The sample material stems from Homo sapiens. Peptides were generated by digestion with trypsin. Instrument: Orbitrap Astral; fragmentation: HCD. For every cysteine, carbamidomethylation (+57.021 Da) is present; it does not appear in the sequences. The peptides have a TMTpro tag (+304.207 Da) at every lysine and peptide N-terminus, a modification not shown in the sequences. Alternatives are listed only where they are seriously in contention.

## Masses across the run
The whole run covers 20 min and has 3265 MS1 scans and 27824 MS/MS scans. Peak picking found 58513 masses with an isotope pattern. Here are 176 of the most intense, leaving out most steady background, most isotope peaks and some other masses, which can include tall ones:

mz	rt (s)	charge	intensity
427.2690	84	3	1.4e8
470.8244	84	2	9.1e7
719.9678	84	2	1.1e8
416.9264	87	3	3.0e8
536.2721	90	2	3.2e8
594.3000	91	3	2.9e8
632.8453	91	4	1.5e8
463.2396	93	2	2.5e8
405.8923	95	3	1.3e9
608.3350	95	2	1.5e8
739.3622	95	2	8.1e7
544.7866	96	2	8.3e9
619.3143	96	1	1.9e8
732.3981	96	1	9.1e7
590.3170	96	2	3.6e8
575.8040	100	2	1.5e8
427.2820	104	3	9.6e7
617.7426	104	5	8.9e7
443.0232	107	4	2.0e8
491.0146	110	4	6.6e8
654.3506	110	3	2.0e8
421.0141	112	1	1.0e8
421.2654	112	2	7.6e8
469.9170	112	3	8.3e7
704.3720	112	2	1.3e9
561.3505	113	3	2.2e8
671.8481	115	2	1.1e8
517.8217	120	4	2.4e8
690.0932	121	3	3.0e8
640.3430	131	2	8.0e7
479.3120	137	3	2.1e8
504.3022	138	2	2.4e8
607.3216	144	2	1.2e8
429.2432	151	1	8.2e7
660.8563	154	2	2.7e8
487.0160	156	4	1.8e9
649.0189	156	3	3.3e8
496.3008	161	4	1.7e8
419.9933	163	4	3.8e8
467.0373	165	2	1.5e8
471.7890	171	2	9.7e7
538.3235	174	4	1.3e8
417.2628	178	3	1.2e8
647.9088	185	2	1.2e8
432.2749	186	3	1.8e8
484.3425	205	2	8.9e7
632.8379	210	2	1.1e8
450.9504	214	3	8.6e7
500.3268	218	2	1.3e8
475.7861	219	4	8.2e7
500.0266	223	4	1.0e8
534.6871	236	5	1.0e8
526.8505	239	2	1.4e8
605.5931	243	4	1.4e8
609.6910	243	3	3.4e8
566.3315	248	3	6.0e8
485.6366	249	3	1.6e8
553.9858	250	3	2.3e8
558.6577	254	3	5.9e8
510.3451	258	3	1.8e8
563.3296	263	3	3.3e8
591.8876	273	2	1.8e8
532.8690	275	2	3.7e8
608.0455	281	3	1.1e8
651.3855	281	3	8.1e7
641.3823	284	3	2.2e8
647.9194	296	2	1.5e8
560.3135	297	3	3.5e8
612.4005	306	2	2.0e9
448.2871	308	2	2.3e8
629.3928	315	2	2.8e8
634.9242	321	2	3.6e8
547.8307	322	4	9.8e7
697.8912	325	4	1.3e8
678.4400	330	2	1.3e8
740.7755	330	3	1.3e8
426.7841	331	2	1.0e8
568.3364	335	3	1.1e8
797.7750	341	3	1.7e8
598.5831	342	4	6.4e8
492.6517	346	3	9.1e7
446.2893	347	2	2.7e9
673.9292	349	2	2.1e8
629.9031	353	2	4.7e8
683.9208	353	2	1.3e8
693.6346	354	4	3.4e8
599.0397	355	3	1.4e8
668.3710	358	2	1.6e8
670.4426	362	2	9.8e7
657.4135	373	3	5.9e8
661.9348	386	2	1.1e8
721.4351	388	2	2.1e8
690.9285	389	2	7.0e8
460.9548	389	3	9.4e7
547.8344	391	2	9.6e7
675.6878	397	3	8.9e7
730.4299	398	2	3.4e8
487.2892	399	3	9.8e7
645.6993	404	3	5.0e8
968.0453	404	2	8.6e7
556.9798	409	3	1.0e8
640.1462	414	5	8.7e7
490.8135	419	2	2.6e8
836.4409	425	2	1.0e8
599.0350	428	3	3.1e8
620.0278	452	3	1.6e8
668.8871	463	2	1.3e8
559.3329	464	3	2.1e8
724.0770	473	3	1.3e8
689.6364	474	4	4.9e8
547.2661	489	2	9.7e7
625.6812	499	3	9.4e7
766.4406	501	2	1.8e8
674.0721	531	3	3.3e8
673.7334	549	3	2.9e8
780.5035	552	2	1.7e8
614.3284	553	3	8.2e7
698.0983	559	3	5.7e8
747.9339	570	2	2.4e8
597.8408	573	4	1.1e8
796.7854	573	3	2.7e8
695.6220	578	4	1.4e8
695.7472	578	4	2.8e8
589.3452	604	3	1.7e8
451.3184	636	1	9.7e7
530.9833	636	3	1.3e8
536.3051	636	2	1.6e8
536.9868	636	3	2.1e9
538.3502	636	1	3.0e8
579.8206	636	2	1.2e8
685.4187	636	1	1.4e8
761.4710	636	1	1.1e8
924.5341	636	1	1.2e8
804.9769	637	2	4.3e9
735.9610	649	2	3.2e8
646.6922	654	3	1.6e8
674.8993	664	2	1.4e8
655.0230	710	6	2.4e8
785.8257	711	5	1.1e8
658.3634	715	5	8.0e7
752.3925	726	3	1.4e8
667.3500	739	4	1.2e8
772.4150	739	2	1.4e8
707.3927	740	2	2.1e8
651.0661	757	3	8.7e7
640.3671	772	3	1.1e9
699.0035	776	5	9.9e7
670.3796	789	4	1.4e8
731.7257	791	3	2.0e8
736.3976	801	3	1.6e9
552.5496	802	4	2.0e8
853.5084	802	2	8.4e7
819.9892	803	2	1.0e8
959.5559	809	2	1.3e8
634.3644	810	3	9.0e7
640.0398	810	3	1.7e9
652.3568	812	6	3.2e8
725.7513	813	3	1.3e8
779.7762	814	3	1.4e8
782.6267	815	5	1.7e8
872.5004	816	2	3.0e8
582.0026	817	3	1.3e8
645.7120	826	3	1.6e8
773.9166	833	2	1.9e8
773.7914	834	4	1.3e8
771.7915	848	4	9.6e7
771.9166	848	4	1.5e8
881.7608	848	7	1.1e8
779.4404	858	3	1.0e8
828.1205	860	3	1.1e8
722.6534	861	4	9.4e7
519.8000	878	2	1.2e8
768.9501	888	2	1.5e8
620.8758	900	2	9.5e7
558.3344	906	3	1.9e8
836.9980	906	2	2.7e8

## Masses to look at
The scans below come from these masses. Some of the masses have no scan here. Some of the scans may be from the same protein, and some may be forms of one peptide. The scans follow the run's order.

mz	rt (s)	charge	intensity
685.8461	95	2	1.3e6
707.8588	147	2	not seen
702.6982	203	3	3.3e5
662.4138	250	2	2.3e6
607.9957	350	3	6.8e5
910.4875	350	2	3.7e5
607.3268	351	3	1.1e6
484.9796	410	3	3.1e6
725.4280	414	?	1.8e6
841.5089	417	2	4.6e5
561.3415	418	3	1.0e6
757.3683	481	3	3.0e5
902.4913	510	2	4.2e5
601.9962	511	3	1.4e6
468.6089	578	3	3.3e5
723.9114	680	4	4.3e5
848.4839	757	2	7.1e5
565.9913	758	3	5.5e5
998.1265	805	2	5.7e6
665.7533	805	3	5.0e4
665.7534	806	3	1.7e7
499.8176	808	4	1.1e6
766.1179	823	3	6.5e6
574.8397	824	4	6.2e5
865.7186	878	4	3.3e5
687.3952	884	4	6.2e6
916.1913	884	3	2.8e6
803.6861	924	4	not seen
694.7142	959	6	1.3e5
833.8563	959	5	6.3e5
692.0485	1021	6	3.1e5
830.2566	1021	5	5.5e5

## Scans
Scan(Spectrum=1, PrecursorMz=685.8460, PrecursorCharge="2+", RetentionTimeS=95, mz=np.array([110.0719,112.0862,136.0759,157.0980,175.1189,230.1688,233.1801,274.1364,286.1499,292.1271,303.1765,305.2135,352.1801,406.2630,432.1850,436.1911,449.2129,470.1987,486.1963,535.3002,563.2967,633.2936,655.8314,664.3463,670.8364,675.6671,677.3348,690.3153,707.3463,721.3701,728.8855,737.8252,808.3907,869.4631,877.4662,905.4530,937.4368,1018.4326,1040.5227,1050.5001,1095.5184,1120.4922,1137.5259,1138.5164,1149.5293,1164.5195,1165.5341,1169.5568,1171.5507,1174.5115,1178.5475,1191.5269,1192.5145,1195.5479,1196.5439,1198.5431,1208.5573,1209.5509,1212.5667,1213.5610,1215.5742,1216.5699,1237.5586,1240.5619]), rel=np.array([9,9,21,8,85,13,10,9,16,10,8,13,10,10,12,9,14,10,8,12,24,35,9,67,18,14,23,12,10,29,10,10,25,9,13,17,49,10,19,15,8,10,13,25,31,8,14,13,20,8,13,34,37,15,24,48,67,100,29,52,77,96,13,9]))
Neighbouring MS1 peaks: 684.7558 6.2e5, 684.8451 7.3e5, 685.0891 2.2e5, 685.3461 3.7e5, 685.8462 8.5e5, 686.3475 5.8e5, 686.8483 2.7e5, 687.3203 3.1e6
Possible sequences:
1) EETGPSYQR (prob. 99%)
Source protein: Synaptopodin-2 (SYNPO2, Q9UMS6)
Matched peaks:
mz,ion
112.0862,imm(R-NH3)
136.0759,imm(Y)
175.1189,y1
286.1499,y2-NH3
303.1765,y2
305.2135,cleaved tag
406.2630,a1
449.2129,y3-NH3
535.3002,a2
563.2967,b2
633.2936,y5-NH3
664.3463,b3
677.3348,prec-NH3 2+
690.3153,y6-NH3
707.3463,y6
721.3701,b4
808.3907,y7
905.4530,b6
937.4368,y8
1050.5001,b7-H2O

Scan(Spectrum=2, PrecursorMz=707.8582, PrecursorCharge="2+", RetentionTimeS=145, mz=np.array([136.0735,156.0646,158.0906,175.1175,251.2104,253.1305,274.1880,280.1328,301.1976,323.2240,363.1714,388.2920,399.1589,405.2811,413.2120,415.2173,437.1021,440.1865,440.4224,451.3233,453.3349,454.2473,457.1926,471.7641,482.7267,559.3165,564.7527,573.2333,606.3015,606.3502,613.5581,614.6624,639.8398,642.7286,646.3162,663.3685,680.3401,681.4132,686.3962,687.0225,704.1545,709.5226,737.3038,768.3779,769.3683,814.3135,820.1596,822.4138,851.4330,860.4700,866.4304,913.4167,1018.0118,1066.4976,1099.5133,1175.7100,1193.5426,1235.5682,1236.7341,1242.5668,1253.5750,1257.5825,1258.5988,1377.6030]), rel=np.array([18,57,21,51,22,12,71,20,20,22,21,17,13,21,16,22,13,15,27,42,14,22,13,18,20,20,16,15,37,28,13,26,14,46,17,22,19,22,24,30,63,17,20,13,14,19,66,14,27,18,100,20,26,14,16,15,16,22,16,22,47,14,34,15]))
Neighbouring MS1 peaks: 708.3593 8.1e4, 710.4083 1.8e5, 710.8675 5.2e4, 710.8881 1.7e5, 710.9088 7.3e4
Possible sequences:
1) EDGYSGVEVR (prob. 99%)
Source protein: Small ribosomal subunit protein uS3 (RPS3, P23396)
Matched peaks:
mz,ion
136.0735,imm(Y)
158.0906,y1-NH3
175.1175,y1
274.1880,y2
559.3165,y5
606.3015,b3
769.3683,b4
866.4304,y8
913.4167,b6

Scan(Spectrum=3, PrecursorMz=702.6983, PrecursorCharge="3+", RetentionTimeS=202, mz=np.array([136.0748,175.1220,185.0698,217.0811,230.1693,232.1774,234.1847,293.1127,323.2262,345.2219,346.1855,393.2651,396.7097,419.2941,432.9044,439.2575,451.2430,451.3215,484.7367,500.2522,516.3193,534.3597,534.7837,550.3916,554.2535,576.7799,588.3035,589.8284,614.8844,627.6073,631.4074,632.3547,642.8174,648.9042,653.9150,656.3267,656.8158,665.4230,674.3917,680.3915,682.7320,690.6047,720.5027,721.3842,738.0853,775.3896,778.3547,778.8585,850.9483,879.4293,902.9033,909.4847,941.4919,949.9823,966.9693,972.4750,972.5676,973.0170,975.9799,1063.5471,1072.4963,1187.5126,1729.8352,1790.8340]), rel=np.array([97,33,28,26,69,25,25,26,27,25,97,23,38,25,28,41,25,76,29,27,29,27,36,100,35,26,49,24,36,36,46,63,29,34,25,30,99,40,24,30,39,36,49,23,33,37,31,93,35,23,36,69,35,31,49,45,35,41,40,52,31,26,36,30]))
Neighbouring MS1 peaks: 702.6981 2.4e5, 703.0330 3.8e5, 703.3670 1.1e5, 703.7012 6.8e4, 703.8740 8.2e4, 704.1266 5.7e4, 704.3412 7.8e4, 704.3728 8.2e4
Possible sequences:
1) RDDTIYEDEDVK (prob. 99%)
Source protein: Cytochrome b-c1 complex subunit 7 (UQCRB, P14927)
Matched peaks:
mz,ion
136.0748,imm(Y)
346.1855,b3 2+
396.7097,b4 2+
451.3215,y1
534.7837,b6 2+
550.3916,y2
656.8158,b8 2+
665.4230,y3
775.3896,b4-NH3
778.8585,b10 2+
909.4847,y5

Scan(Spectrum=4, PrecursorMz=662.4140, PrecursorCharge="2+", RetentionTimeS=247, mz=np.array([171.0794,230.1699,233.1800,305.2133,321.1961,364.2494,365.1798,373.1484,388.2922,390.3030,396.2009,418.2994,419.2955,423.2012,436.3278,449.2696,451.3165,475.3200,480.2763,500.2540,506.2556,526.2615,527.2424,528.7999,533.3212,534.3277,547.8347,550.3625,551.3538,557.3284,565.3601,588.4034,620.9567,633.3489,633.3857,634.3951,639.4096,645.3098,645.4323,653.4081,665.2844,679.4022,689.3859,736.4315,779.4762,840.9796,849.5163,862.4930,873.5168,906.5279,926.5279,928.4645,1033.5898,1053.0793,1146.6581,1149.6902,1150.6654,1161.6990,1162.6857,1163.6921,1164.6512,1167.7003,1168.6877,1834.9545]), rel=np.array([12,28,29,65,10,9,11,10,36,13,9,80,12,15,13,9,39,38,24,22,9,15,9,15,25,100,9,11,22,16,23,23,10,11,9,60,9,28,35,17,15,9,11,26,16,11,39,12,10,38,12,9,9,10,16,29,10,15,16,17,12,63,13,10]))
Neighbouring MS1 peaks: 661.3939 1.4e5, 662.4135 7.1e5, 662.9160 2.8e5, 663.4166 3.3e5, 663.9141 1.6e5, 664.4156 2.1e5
Possible sequences:
1) LGLGNNK (prob. 99%)
Source protein: Asporin (ASPN, Q9BXN1)
Matched peaks:
mz,ion
305.2133,cleaved tag
390.3030,a1
418.2994,b1
451.3165,y1
475.3200,b2
565.3601,y2
588.4034,b3
645.4323,b4
653.4081,prec-H2O 2+
679.4022,y3
736.4315,y4
849.5163,y5
873.5168,b6
906.5279,y6

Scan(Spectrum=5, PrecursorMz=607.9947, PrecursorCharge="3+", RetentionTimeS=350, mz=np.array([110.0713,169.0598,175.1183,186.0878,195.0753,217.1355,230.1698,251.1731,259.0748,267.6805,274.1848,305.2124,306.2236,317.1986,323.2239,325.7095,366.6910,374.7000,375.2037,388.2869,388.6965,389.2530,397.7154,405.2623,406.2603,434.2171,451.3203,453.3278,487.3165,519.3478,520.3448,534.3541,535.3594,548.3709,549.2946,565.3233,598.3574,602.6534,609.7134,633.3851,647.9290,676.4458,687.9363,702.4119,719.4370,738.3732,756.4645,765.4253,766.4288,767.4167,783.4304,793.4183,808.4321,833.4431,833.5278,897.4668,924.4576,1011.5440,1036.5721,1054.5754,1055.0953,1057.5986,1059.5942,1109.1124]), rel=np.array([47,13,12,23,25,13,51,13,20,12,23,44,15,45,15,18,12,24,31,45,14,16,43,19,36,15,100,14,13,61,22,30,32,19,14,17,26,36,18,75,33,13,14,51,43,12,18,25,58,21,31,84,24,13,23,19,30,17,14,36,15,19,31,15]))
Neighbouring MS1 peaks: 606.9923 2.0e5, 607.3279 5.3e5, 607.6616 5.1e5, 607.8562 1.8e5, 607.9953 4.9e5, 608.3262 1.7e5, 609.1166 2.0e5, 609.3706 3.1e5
Possible sequences:
1) TLNCMIGQM(ox)K picked at isotope +2 (prob. 99%)
Source protein: Exocyst complex component 5 (EXOC5, O00471)
Matched peaks:
mz,ion
305.2124,cleaved tag
406.2603,b1
451.3203,y1
519.3478,b2
534.3541,y2-CH4SO
535.3594,y2-CH4SO 13C
598.3574,y2
633.3851,b3
719.4370,y4-CH4SO
765.4253,y4-H2O
766.4288,y4-H2O 13C
783.4304,y4
793.4183,b4
924.4576,b5

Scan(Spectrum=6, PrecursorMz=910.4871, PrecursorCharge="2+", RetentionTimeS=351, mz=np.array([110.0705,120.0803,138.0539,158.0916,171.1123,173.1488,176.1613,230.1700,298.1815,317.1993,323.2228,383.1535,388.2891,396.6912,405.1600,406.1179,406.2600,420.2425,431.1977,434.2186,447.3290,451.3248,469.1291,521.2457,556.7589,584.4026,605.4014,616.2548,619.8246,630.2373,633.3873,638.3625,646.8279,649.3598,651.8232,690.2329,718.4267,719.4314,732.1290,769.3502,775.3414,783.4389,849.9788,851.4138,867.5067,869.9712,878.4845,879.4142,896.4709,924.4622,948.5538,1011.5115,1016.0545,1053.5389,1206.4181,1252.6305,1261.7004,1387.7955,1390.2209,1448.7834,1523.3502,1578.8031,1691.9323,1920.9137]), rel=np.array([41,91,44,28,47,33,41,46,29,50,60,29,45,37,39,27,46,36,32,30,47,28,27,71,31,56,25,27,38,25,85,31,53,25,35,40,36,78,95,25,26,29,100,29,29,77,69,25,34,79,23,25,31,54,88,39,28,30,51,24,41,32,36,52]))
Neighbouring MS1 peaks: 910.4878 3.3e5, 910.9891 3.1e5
Possible sequences:
1) TLNCMIGQM(ox)K (prob. 90%)
Source protein: Exocyst complex component 5 (EXOC5, O00471)
Matched peaks:
mz,ion
406.2600,b1
451.3248,y1
605.4014,a3
633.3873,b3
783.4389,y4
896.4709,a5
924.4622,b5

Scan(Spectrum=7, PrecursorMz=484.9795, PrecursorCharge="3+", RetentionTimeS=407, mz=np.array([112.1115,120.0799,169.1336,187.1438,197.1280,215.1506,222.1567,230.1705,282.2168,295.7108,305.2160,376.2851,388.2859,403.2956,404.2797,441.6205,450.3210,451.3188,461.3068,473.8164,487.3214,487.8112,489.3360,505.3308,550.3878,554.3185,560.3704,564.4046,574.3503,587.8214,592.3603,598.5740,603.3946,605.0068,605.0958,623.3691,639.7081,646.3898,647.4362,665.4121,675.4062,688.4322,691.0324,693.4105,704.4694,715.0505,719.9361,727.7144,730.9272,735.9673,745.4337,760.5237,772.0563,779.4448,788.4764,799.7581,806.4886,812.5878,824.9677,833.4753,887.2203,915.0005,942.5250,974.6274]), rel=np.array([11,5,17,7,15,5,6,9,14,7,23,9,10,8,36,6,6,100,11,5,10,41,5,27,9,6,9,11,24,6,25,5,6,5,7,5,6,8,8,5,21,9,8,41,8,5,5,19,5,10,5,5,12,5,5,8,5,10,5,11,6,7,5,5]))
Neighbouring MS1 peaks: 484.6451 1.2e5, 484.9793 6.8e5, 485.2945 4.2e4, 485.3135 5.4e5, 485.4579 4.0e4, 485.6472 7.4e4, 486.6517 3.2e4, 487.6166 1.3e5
Possible sequences:
1) VTSTLT(-h2o)IK (prob. 90%)
Source protein: Immunoglobulin heavy constant mu (IGHM, P01871) (or a close relative)
Matched peaks:
mz,ion
169.1336,internal LT(-h2o)-CO
197.1280,internal LT(-h2o)
305.2160,cleaved tag
376.2851,a1
404.2797,b1
451.3188,y1
487.3214,b2-H2O
505.3308,b2
564.4046,y2
574.3503,b3-H2O
592.3603,b3
647.4362,y3
665.4121,a4
675.4062,b4-H2O
693.4105,b4
760.5237,y4
788.4764,b5-H2O
806.4886,b5

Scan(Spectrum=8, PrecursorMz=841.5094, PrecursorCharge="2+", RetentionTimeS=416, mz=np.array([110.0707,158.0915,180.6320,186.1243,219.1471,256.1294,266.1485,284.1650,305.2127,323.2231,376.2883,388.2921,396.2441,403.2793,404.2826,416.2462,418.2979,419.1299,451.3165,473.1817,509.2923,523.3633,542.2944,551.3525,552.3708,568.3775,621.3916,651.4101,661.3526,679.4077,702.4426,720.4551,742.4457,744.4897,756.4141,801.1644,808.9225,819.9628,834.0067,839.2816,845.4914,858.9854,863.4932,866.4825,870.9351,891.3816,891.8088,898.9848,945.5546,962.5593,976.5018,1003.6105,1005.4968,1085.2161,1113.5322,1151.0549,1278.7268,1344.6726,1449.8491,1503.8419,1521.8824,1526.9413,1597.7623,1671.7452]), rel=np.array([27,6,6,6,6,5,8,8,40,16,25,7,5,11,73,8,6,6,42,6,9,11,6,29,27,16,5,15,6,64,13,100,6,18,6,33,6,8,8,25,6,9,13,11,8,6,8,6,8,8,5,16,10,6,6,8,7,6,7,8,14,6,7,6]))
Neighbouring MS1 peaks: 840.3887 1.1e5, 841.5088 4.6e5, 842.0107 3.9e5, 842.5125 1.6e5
Possible sequences:
1) VFQPSVPATK (prob. 99%)
Source protein: RalBP1-associated Eps domain-containing protein 2 (REPS2, Q8NFH8)
Matched peaks:
mz,ion
305.2127,cleaved tag
376.2883,a1
404.2826,b1
451.3165,y1
551.3525,b2
552.3708,y2
651.4101,a3
679.4077,b3
702.4426,y4-H2O
720.4551,y4
845.4914,b5-H2O
863.4932,b5
962.5593,b6
1003.6105,y7
1278.7268,y9

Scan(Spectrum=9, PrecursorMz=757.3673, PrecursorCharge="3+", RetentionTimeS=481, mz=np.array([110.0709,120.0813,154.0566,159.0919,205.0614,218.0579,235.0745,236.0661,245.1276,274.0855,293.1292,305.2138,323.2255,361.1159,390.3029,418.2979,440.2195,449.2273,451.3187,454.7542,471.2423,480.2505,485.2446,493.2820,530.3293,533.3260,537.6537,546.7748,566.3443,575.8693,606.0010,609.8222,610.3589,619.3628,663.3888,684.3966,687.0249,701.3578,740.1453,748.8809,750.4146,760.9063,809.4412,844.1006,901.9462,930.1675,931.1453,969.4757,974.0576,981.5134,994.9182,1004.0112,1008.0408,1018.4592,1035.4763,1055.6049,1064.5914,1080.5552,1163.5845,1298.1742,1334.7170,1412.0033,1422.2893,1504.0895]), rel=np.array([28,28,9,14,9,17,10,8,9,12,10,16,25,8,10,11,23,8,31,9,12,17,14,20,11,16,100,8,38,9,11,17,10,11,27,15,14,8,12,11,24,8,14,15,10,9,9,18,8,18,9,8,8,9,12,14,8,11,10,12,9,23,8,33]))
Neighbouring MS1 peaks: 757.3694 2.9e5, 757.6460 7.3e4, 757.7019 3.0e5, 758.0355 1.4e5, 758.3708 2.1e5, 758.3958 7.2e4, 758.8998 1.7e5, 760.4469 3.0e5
Possible sequences:
1) GMGLSM(ox)GSM(ox)ICGWDK (prob. 99%)
Source protein: Proteasome subunit beta type-8 (PSMB8, P28062)
Matched peaks:
mz,ion
159.0919,imm(W)
305.2138,cleaved tag
451.3187,y1
485.2446,y5 2+
493.2820,b2
566.3443,y2
663.3888,b4
750.4146,b5
809.4412,y4
969.4757,y5

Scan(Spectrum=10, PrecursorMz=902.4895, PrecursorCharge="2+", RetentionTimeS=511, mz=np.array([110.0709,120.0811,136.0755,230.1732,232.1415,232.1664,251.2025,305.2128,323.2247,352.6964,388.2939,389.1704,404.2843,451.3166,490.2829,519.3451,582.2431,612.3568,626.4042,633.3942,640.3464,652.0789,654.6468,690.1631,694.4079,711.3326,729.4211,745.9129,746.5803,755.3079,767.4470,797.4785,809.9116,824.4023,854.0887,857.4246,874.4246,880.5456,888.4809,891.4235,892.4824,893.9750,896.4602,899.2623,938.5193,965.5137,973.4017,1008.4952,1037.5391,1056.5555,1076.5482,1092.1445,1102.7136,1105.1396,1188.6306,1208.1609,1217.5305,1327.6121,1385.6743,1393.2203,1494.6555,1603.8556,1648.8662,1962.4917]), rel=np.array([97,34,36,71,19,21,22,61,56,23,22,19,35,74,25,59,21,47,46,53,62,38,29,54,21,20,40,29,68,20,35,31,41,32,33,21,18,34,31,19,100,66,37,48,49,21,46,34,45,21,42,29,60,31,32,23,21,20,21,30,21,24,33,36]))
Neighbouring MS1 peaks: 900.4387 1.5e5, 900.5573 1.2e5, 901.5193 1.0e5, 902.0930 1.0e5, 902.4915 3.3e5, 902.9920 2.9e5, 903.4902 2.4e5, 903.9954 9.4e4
Relative to scan 6, the neutral mass is about 16.00 Da lighter. Shared peaks include scan 6's b3 and y1. Shifted by that mass: scan 6's y4 to 767.4470.
Possible sequences:
1) TLNCMIGQMK (prob. 90%)
Source protein: Exocyst complex component 5 (EXOC5, O00471)
Matched peaks:
mz,ion
305.2128,cleaved tag
451.3166,y1
519.3451,b2
633.3942,b3
767.4470,y4
893.9750,prec-NH3 2+
1037.5391,b6
1076.5482,b7-H2O

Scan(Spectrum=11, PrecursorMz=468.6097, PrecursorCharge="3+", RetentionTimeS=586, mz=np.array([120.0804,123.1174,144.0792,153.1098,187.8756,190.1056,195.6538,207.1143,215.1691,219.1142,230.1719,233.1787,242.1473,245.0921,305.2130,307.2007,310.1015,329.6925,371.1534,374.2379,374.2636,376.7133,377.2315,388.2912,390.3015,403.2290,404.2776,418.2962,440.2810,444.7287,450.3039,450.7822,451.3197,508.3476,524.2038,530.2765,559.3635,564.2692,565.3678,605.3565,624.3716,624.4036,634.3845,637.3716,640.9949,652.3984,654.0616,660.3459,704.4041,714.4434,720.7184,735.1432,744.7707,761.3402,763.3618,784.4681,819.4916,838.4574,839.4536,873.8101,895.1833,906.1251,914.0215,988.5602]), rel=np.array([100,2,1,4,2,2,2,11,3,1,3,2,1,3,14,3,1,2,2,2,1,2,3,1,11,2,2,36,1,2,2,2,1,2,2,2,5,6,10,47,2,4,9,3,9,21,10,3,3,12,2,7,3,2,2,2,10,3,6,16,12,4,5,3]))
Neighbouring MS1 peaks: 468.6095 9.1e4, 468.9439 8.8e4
Possible sequences:
1) IFSFD(-h2o)GK (prob. 90%)
Source protein: Collagen alpha-1(XVIII) chain (COL18A1, P39060)
Matched peaks:
mz,ion
120.0804,imm(F)
245.0921,internal FD(-h2o)
305.2130,cleaved tag
376.7133,y4 2+
390.3015,a1
418.2962,b1
451.3197,y1
508.3476,y2
565.3678,b2
605.3565,y3
624.4036,a3
634.3845,b3-H2O
652.3984,b3
839.4536,y5

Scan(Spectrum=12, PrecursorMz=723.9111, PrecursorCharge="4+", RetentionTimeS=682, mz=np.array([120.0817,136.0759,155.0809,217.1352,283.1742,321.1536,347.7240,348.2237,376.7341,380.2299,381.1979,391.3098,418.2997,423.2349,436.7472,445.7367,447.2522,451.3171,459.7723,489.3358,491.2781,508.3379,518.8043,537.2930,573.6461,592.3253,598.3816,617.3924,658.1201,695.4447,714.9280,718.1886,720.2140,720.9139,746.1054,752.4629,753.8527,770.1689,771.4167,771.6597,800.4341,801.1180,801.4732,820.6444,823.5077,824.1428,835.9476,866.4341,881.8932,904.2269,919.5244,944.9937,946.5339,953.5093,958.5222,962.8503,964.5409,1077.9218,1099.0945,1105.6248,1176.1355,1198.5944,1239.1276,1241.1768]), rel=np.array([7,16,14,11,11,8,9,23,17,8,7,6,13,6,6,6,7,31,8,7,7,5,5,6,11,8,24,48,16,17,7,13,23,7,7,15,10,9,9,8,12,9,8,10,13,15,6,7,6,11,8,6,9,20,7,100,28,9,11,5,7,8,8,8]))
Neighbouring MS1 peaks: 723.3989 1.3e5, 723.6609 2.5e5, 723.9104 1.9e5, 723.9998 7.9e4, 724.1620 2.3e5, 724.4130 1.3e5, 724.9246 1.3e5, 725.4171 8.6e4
Possible sequences:
1) IAQPSYPPARPASTLN(deam)VAGPFK picked at isotope +1 (prob. 90%)
Source protein: Synaptopodin-2 (SYNPO2, Q9UMS6)
Matched peaks:
mz,ion
120.0817,imm(F)
136.0759,imm(Y)
348.2237,y3 2+
376.7341,y4 2+
418.2997,b1
451.3171,y1
489.3358,b2
598.3816,y2
617.3924,b3
695.4447,y3
752.4629,y4
801.4732,b5
823.5077,y5
919.5244,b15-NH3 2+
946.5339,b6-H2O
964.5409,b6
1099.0945,b19 2+

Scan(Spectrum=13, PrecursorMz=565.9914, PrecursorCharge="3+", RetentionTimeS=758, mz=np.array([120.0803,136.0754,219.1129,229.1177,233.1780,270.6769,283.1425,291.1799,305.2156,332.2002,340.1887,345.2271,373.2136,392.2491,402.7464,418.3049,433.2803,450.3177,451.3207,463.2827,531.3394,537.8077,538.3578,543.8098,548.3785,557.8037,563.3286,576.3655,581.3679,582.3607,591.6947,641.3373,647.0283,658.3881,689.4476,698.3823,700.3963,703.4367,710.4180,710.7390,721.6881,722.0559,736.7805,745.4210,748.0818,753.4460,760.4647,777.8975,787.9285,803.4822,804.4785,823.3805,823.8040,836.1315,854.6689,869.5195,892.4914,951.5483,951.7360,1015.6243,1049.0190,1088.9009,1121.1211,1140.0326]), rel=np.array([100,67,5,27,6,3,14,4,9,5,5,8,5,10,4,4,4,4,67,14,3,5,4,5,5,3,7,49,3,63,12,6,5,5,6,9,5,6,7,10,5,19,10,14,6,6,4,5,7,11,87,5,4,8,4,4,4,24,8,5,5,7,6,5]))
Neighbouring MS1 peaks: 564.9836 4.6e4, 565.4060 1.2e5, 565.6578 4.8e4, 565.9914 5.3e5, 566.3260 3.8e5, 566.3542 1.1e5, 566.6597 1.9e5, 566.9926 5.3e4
Possible sequences:
1) SALLDFYMK (prob. 99%)
Source protein: Stalled ribosome sensor GCN1 (GCN1, Q92616)
Matched peaks:
mz,ion
120.0803,imm(F)
136.0754,imm(Y)
229.1177,internal LD
305.2156,cleaved tag
373.2136,y3 2+
392.2491,b1
451.3207,y1
463.2827,b2
548.3785,a3
576.3655,b3
582.3607,y2
689.4476,b4
745.4210,y3
804.4785,b5
892.4914,y4
951.5483,b6

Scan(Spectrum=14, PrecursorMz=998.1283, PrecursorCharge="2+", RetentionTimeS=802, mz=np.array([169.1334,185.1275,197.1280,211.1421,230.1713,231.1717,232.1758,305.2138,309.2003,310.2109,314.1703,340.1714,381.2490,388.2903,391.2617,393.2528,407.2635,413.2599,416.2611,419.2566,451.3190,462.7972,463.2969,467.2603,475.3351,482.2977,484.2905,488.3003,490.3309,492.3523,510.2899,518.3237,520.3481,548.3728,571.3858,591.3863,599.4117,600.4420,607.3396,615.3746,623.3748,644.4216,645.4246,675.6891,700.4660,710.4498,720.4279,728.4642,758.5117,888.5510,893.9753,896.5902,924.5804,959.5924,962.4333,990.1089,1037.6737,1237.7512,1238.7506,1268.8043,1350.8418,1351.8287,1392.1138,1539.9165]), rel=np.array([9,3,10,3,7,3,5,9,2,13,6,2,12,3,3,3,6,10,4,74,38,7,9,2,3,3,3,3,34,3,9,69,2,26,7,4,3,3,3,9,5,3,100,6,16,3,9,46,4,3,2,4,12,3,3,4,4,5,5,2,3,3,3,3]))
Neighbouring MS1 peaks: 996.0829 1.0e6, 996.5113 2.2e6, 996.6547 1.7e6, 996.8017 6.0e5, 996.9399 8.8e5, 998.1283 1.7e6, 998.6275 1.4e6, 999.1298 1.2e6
Possible sequences:
1) NVPLPVIAELPPK (prob. 99%)
Source protein: Immunoglobulin heavy constant mu (IGHM, P01871) (or a close relative)
Matched peaks:
mz,ion
169.1334,internal VP-CO
185.1275,internal IA
197.1280,internal VP
211.1421,internal PL
305.2138,cleaved tag
310.2109,internal VPL
314.1703,internal IAE
381.2490,internal PVIA
391.2617,a1
407.2635,internal VPLP
419.2566,b1
451.3190,y1
490.3309,a2
510.2899,internal PVIAE
518.3237,b2
520.3481,internal PLPVI
548.3728,y2
591.3863,internal PLPVIA
615.3746,b3
623.3748,internal PVIAEL
645.4246,y3
700.4660,a4
710.4498,b4-H2O
728.4642,b4
758.5117,y4
896.5902,a6
924.5804,b6
1037.6737,b7
1237.7512,b9
1238.7506,b9 13C
1350.8418,b10

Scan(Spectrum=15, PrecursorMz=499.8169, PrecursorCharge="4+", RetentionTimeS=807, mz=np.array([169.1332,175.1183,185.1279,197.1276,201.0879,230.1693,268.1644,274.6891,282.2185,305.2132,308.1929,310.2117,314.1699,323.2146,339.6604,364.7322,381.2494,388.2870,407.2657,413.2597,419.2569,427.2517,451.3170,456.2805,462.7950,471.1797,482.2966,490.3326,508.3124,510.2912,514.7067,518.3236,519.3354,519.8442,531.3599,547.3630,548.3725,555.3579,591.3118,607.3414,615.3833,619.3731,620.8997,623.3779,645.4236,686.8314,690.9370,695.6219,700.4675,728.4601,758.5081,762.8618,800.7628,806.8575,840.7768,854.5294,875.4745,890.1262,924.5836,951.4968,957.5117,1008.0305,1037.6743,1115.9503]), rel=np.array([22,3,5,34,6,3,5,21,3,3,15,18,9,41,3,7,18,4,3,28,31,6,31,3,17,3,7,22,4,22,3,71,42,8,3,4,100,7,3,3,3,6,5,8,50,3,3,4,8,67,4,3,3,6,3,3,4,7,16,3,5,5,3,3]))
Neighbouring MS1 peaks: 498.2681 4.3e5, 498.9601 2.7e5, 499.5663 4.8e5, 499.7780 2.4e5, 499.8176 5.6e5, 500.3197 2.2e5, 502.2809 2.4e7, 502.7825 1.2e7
Possible sequences:
1) NVPLPVIAELPPK picked at isotope +1 (prob. 99%)
Source protein: Immunoglobulin heavy constant mu (IGHM, P01871) (or a close relative)
Matched peaks:
mz,ion
169.1332,internal VP-CO
185.1279,internal IA
197.1276,internal VP
201.0879,internal AE
274.6891,y2 2+
305.2132,cleaved tag
310.2117,internal VPL
314.1699,internal IAE
323.2146,y3 2+
381.2494,internal PVIA
407.2657,internal VPLP
419.2569,b1
427.2517,internal IAEL
451.3170,y1
490.3326,a2
510.2912,internal PVIAE
518.3236,b2
548.3725,y2
615.3833,b3
623.3779,internal PVIAEL
645.4236,y3
690.9370,y10 2+
700.4675,a4
728.4601,b4
758.5081,y4
924.5836,b6
1037.6743,b7

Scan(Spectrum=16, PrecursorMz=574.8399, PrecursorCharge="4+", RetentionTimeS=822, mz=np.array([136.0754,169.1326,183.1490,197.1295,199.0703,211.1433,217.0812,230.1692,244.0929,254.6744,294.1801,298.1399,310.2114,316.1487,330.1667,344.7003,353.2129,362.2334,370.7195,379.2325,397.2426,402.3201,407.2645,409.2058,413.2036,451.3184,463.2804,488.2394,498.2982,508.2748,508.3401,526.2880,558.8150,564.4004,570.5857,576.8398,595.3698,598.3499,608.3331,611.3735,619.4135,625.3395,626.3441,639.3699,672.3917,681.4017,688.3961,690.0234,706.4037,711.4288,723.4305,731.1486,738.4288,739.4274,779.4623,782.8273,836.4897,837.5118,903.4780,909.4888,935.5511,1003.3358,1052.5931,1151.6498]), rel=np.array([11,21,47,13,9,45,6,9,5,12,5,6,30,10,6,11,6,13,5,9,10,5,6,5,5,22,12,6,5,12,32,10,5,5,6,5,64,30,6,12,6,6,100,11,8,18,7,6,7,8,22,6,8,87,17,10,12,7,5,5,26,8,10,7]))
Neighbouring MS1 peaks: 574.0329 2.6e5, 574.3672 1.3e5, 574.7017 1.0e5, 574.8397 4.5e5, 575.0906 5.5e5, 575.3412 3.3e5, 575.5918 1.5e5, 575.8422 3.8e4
Possible sequences:
1) GTYIPVPIVSELQSGK (prob. 99%)
Source protein: Coagulation factor XIII A chain (F13A1, P00488)
Matched peaks:
mz,ion
136.0754,imm(Y)
169.1326,internal PV-CO
183.1490,internal IP-CO
197.1295,internal PV
199.0703,internal SE-H2O
211.1433,internal IP
217.0812,internal SE
254.6744,y2 2+
294.1801,internal PVP
298.1399,internal VSE-H2O
310.2114,internal IPV
316.1487,internal VSE
330.1667,internal SEL
353.2129,y4-H2O 2+
362.2334,b1
397.2426,internal PIVS
407.2645,internal IPVP
451.3184,y1
463.2804,b2
508.3401,y2
526.2880,internal PIVSE
570.5857,prec-NH3 4+
595.3698,y3
598.3499,a3
608.3331,b3-H2O
626.3441,b3
639.3699,internal PIVSEL
672.3917,y10-H2O 2+
681.4017,y10 2+
706.4037,y4-NH3
723.4305,y4
739.4274,b4
779.4623,y12 2+
836.4897,b5
935.5511,b6
1052.5931,y7
1151.6498,y8

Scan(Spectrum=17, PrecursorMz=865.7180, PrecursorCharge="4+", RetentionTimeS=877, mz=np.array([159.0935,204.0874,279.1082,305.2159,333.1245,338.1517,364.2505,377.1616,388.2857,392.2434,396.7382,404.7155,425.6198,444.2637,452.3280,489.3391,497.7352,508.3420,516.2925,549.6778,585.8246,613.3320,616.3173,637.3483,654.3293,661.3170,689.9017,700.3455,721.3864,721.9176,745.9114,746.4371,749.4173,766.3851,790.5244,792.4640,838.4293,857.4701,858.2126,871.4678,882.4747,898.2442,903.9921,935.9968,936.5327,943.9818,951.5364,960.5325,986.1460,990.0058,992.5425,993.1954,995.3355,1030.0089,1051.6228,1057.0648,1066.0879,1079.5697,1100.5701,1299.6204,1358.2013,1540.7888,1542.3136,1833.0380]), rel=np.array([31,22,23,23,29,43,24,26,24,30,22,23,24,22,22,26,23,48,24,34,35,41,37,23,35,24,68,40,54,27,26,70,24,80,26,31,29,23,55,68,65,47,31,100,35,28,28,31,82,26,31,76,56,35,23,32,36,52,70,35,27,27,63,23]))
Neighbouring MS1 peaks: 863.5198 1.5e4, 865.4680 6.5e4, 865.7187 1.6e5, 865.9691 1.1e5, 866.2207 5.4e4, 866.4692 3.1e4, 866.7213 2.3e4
Possible sequences:
1) SM(ox)GGKEDLIWELLNQAQEHFGK picked at isotope +1 (prob. 55%)
Source protein: Serotransferrin (TF, P02787), if the peptide is right
Matched peaks:
mz,ion
159.0935,imm(W)
305.2159,cleaved tag
364.2505,a1
392.2434,b1
396.7382,y4 2+
508.3420,y2
516.2925,y6-H2O 2+
616.3173,y8-NH3 2+
792.4640,y4
871.4678,b10 2+
935.9968,b11 2+
943.9818,y13-NH3 2+
992.5425,b12 2+
1057.0648,y15-NH3 2+

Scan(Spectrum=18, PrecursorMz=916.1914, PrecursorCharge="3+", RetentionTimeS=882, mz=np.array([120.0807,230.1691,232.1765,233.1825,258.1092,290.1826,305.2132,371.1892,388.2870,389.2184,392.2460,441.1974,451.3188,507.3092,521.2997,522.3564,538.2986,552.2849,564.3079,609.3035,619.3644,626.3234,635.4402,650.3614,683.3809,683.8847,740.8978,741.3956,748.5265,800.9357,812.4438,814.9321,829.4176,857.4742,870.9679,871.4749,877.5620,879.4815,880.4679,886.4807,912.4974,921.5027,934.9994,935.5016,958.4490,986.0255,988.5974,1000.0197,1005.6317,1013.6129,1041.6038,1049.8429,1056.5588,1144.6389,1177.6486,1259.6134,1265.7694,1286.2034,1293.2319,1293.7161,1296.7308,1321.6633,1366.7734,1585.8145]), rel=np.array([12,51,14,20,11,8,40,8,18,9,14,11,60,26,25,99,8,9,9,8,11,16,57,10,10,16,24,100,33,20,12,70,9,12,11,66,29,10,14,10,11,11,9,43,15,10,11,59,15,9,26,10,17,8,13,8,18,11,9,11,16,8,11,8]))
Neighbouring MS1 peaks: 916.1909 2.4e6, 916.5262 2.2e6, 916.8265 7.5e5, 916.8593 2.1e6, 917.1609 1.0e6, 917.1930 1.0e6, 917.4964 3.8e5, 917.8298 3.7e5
Possible sequences:
1) SCGKPVEDFIQELLAK (prob. 99%)
Source protein: Protein phosphatase 1 regulatory subunit 14A (PPP1R14A, Q96A00)
Matched peaks:
mz,ion
120.0807,imm(F)
258.1092,internal QE
305.2132,cleaved tag
371.1892,internal IQE
389.2184,internal FIQ
392.2460,b1
441.1974,internal PVED
451.3188,y1
521.2997,b4 2+
522.3564,y2
552.2849,b2
609.3035,b3
619.3644,b6 2+
635.4402,y3
650.3614,internal CGK
683.8847,b7 2+
741.3956,b8 2+
748.5265,y4
814.9321,b9 2+
871.4749,b10 2+
877.5620,y5
935.5016,b11 2+
988.5974,y6-NH3
1000.0197,b12 2+
1005.6317,y6
1041.6038,b4
1056.5588,b13 2+
1265.7694,y8
1366.7734,b7

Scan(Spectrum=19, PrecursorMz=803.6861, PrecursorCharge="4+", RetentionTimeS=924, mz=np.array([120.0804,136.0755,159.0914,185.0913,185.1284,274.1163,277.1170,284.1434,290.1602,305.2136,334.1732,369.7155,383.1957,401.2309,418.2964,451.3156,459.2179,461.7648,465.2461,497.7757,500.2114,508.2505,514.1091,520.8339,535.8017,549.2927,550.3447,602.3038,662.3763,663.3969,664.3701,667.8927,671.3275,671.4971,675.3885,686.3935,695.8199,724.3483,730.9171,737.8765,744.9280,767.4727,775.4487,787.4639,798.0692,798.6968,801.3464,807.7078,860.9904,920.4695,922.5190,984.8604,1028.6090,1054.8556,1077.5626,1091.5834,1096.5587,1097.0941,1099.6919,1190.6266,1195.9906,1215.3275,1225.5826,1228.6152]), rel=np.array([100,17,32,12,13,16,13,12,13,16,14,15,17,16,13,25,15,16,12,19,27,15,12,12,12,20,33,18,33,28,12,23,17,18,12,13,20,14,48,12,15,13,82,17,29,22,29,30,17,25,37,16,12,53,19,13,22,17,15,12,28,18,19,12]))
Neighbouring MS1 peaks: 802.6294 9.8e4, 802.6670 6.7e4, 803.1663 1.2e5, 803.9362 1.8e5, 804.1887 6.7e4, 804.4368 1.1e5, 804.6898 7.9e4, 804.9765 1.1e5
Possible sequences:
1) DELLFPSWEALFSGSEGPLKPGAR (prob. 90%)
Source protein: Collagen alpha-1(XVIII) chain (COL18A1, P39060)
Matched peaks:
mz,ion
120.0804,imm(F)
159.0914,imm(W)
305.2136,cleaved tag
500.2114,internal PSWE
549.2927,b2
550.3447,y8 2+
662.3763,b3
775.4487,b4
922.5190,b5
1097.0941,y18 2+
1099.6919,y8

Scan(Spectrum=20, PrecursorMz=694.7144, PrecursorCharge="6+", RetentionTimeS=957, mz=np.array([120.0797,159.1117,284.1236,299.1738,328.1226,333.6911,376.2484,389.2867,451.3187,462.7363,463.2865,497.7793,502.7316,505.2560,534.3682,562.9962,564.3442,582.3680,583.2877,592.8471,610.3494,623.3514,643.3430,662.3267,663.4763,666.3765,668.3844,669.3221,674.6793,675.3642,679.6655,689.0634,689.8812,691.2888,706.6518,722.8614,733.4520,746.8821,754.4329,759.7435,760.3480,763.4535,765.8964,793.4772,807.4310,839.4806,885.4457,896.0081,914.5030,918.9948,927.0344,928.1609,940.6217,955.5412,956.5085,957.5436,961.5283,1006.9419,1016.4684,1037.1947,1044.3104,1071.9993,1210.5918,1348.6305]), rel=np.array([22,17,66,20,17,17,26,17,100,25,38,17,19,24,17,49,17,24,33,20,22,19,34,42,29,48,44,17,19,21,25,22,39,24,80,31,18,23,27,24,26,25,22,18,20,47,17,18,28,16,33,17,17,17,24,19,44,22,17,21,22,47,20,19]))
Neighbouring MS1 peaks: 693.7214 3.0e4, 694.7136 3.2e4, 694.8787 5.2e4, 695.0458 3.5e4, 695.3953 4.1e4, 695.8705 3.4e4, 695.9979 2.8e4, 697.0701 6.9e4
Possible sequences:
1) ASFANEDGQVSPGSLLLAGAIAGM(ox)PAASLVTPADVIK (prob. 60%)
Source protein: Electrogenic aspartate/glutamate antiporter SLC25A13, mitochondrial (SLC25A13, Q9UJS0), if the peptide is right
Matched peaks:
mz,ion
120.0797,imm(F)
376.2484,b1
451.3187,y1
463.2865,b2
582.3680,a3
610.3494,b3
663.4763,y3
793.4772,y13 2+

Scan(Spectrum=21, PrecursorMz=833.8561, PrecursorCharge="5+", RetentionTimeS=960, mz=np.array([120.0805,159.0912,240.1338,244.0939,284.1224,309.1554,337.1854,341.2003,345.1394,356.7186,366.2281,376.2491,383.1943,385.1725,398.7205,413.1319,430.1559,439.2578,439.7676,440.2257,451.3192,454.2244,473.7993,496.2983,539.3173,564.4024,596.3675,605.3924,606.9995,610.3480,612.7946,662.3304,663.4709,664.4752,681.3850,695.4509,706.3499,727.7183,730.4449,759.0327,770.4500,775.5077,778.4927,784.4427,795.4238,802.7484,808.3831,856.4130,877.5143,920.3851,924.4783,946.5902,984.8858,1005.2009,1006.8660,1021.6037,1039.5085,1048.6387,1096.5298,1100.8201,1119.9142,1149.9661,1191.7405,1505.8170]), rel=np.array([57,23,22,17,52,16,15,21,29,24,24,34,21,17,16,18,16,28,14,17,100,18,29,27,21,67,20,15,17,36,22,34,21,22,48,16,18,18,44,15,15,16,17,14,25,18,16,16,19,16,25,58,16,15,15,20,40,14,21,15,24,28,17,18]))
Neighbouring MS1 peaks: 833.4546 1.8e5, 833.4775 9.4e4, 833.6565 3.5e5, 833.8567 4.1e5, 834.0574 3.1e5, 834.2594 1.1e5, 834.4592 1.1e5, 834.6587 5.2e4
Possible sequences:
1) ASFANEDGQVSP(ox)GSLLLAGAIAGMPAASLVTPADVIK picked at isotope +2 (prob. 55%)
2) ASFANEDGQVSPGSLLLAGAIAGM(ox)PAASLVTPADVIK picked at isotope +2 (prob. 30%)
Source protein: Electrogenic aspartate/glutamate antiporter SLC25A13, mitochondrial (SLC25A13, Q9UJS0)
Matched peaks, assuming the first:
mz,ion
120.0805,imm(F)
240.1338,internal PAA
284.1224,internal PAD
345.1394,internal SP(ox)GS
376.2491,b1
383.1943,internal PADV
385.1725,internal TPAD
430.1559,internal ANED
451.3192,y1
473.7993,y6 2+
539.3173,internal PAASLV
564.4024,y2
610.3480,b3
663.4709,y3
664.4752,y3 13C
681.3850,b4
778.4927,y4
795.4238,b5
924.4783,b6
946.5902,y6
1039.5085,b7
1096.5298,b8

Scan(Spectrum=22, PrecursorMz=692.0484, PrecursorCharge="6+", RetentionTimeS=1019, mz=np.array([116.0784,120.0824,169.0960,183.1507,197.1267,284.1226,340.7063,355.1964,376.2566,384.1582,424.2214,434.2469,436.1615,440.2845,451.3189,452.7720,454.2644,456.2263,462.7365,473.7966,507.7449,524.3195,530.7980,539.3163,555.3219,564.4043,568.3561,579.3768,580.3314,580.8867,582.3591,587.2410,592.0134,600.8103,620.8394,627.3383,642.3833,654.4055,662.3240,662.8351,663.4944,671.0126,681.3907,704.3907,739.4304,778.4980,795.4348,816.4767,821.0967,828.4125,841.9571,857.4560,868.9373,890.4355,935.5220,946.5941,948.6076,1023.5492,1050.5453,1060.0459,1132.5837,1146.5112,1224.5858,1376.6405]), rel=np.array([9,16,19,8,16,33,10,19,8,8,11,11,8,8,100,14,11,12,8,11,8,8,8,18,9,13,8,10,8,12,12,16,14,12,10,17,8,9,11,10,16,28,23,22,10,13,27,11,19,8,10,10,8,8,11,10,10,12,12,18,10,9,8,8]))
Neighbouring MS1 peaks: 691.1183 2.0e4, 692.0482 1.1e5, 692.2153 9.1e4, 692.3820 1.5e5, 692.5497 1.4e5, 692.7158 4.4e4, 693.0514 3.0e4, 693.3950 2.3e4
Possible sequences:
1) ASFANEDGQVSPGSLLLAGAIAGMPAASLVTPADVIK (prob. 90%)
Source protein: Electrogenic aspartate/glutamate antiporter SLC25A13, mitochondrial (SLC25A13, Q9UJS0)
Matched peaks:
mz,ion
120.0824,imm(F)
284.1226,internal PAD
355.1964,internal PGSL
376.2566,b1
451.3189,y1
473.7966,y6 2+
524.3195,y7 2+
539.3163,internal PAASLV
564.4043,y2
582.3591,a3
681.3907,b4
778.4980,y4
795.4348,b5
946.5941,y6
1224.5858,b9

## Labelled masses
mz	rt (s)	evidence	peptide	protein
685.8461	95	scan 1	EETGPSYQR	SYNPO2
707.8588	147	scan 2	EDGYSGVEVR	RPS3
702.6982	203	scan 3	RDDTIYEDEDVK	UQCRB
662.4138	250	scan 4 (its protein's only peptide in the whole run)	LGLGNNK	ASPN (rests on one peptide)
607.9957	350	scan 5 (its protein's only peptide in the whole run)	TLNCMIGQM(ox)K picked at isotope +2	EXOC5 (rests on one peptide)
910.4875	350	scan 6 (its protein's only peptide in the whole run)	TLNCMIGQM(ox)K	EXOC5 (rests on one peptide)
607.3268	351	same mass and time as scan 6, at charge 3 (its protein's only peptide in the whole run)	TLNCMIGQM(ox)K	EXOC5 (rests on one peptide)
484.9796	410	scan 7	VTSTLT(-h2o)IK	IGHM (or a close relative)
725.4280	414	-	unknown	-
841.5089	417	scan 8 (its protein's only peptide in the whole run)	VFQPSVPATK	REPS2 (rests on one peptide)
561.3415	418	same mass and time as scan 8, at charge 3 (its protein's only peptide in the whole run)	VFQPSVPATK	REPS2 (rests on one peptide)
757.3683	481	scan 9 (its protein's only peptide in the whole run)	GMGLSM(ox)GSM(ox)ICGWDK	PSMB8 (rests on one peptide)
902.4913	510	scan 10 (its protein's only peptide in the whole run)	TLNCMIGQMK	EXOC5 (rests on one peptide)
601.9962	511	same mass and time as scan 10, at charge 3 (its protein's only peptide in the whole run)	TLNCMIGQMK	EXOC5 (rests on one peptide)
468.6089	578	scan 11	IFSFD(-h2o)GK	COL18A1
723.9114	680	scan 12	IAQPSYPPARPASTLN(deam)VAGPFK picked at isotope +1	SYNPO2
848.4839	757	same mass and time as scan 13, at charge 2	SALLDFYMK	GCN1
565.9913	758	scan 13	SALLDFYMK	GCN1
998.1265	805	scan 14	NVPLPVIAELPPK	IGHM (or a close relative)
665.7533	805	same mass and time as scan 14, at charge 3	NVPLPVIAELPPK	IGHM (or a close relative)
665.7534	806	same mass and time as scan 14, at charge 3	NVPLPVIAELPPK	IGHM (or a close relative)
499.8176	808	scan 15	NVPLPVIAELPPK picked at isotope +1	IGHM (or a close relative)
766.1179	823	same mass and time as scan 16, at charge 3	GTYIPVPIVSELQSGK	F13A1
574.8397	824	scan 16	GTYIPVPIVSELQSGK	F13A1
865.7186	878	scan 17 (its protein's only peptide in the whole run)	SM(ox)GGKEDLIWELLNQAQEHFGK picked at isotope +1 (uncertain)	TF, if the peptide is right (rests on one peptide)
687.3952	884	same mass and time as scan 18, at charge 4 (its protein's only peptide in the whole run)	SCGKPVEDFIQELLAK	PPP1R14A (rests on one peptide)
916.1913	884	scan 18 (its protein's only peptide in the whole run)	SCGKPVEDFIQELLAK	PPP1R14A (rests on one peptide)
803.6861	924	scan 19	DELLFPSWEALFSGSEGPLKPGAR	COL18A1
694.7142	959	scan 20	ASFANEDGQVSPGSLLLAGAIAGM(ox)PAASLVTPADVIK (uncertain)	SLC25A13, if the peptide is right
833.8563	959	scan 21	ASFANEDGQVSP(ox)GSLLLAGAIAGMPAASLVTPADVIK picked at isotope +2 (site uncertain)	SLC25A13
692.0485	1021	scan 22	ASFANEDGQVSPGSLLLAGAIAGMPAASLVTPADVIK	SLC25A13
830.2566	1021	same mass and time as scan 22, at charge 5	ASFANEDGQVSPGSLLLAGAIAGMPAASLVTPADVIK	SLC25A13

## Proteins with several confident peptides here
- Scans 1 and 12: 2 peptides of Synaptopodin-2 (SYNPO2, Q9UMS6). These scans cover residues 158-166 and 808-829 of its 1093 residues.
- Scans 7, 14 and 15: 2 peptides of Immunoglobulin heavy constant mu (IGHM, P01871). These scans cover residues 100-112 and 178-185 of its 474 residues. Each could also come from a close relative.
- Scans 11 and 19: 2 peptides of Collagen alpha-1(XVIII) chain (COL18A1, P39060). These scans cover residues 1647-1677 of its 1754 residues.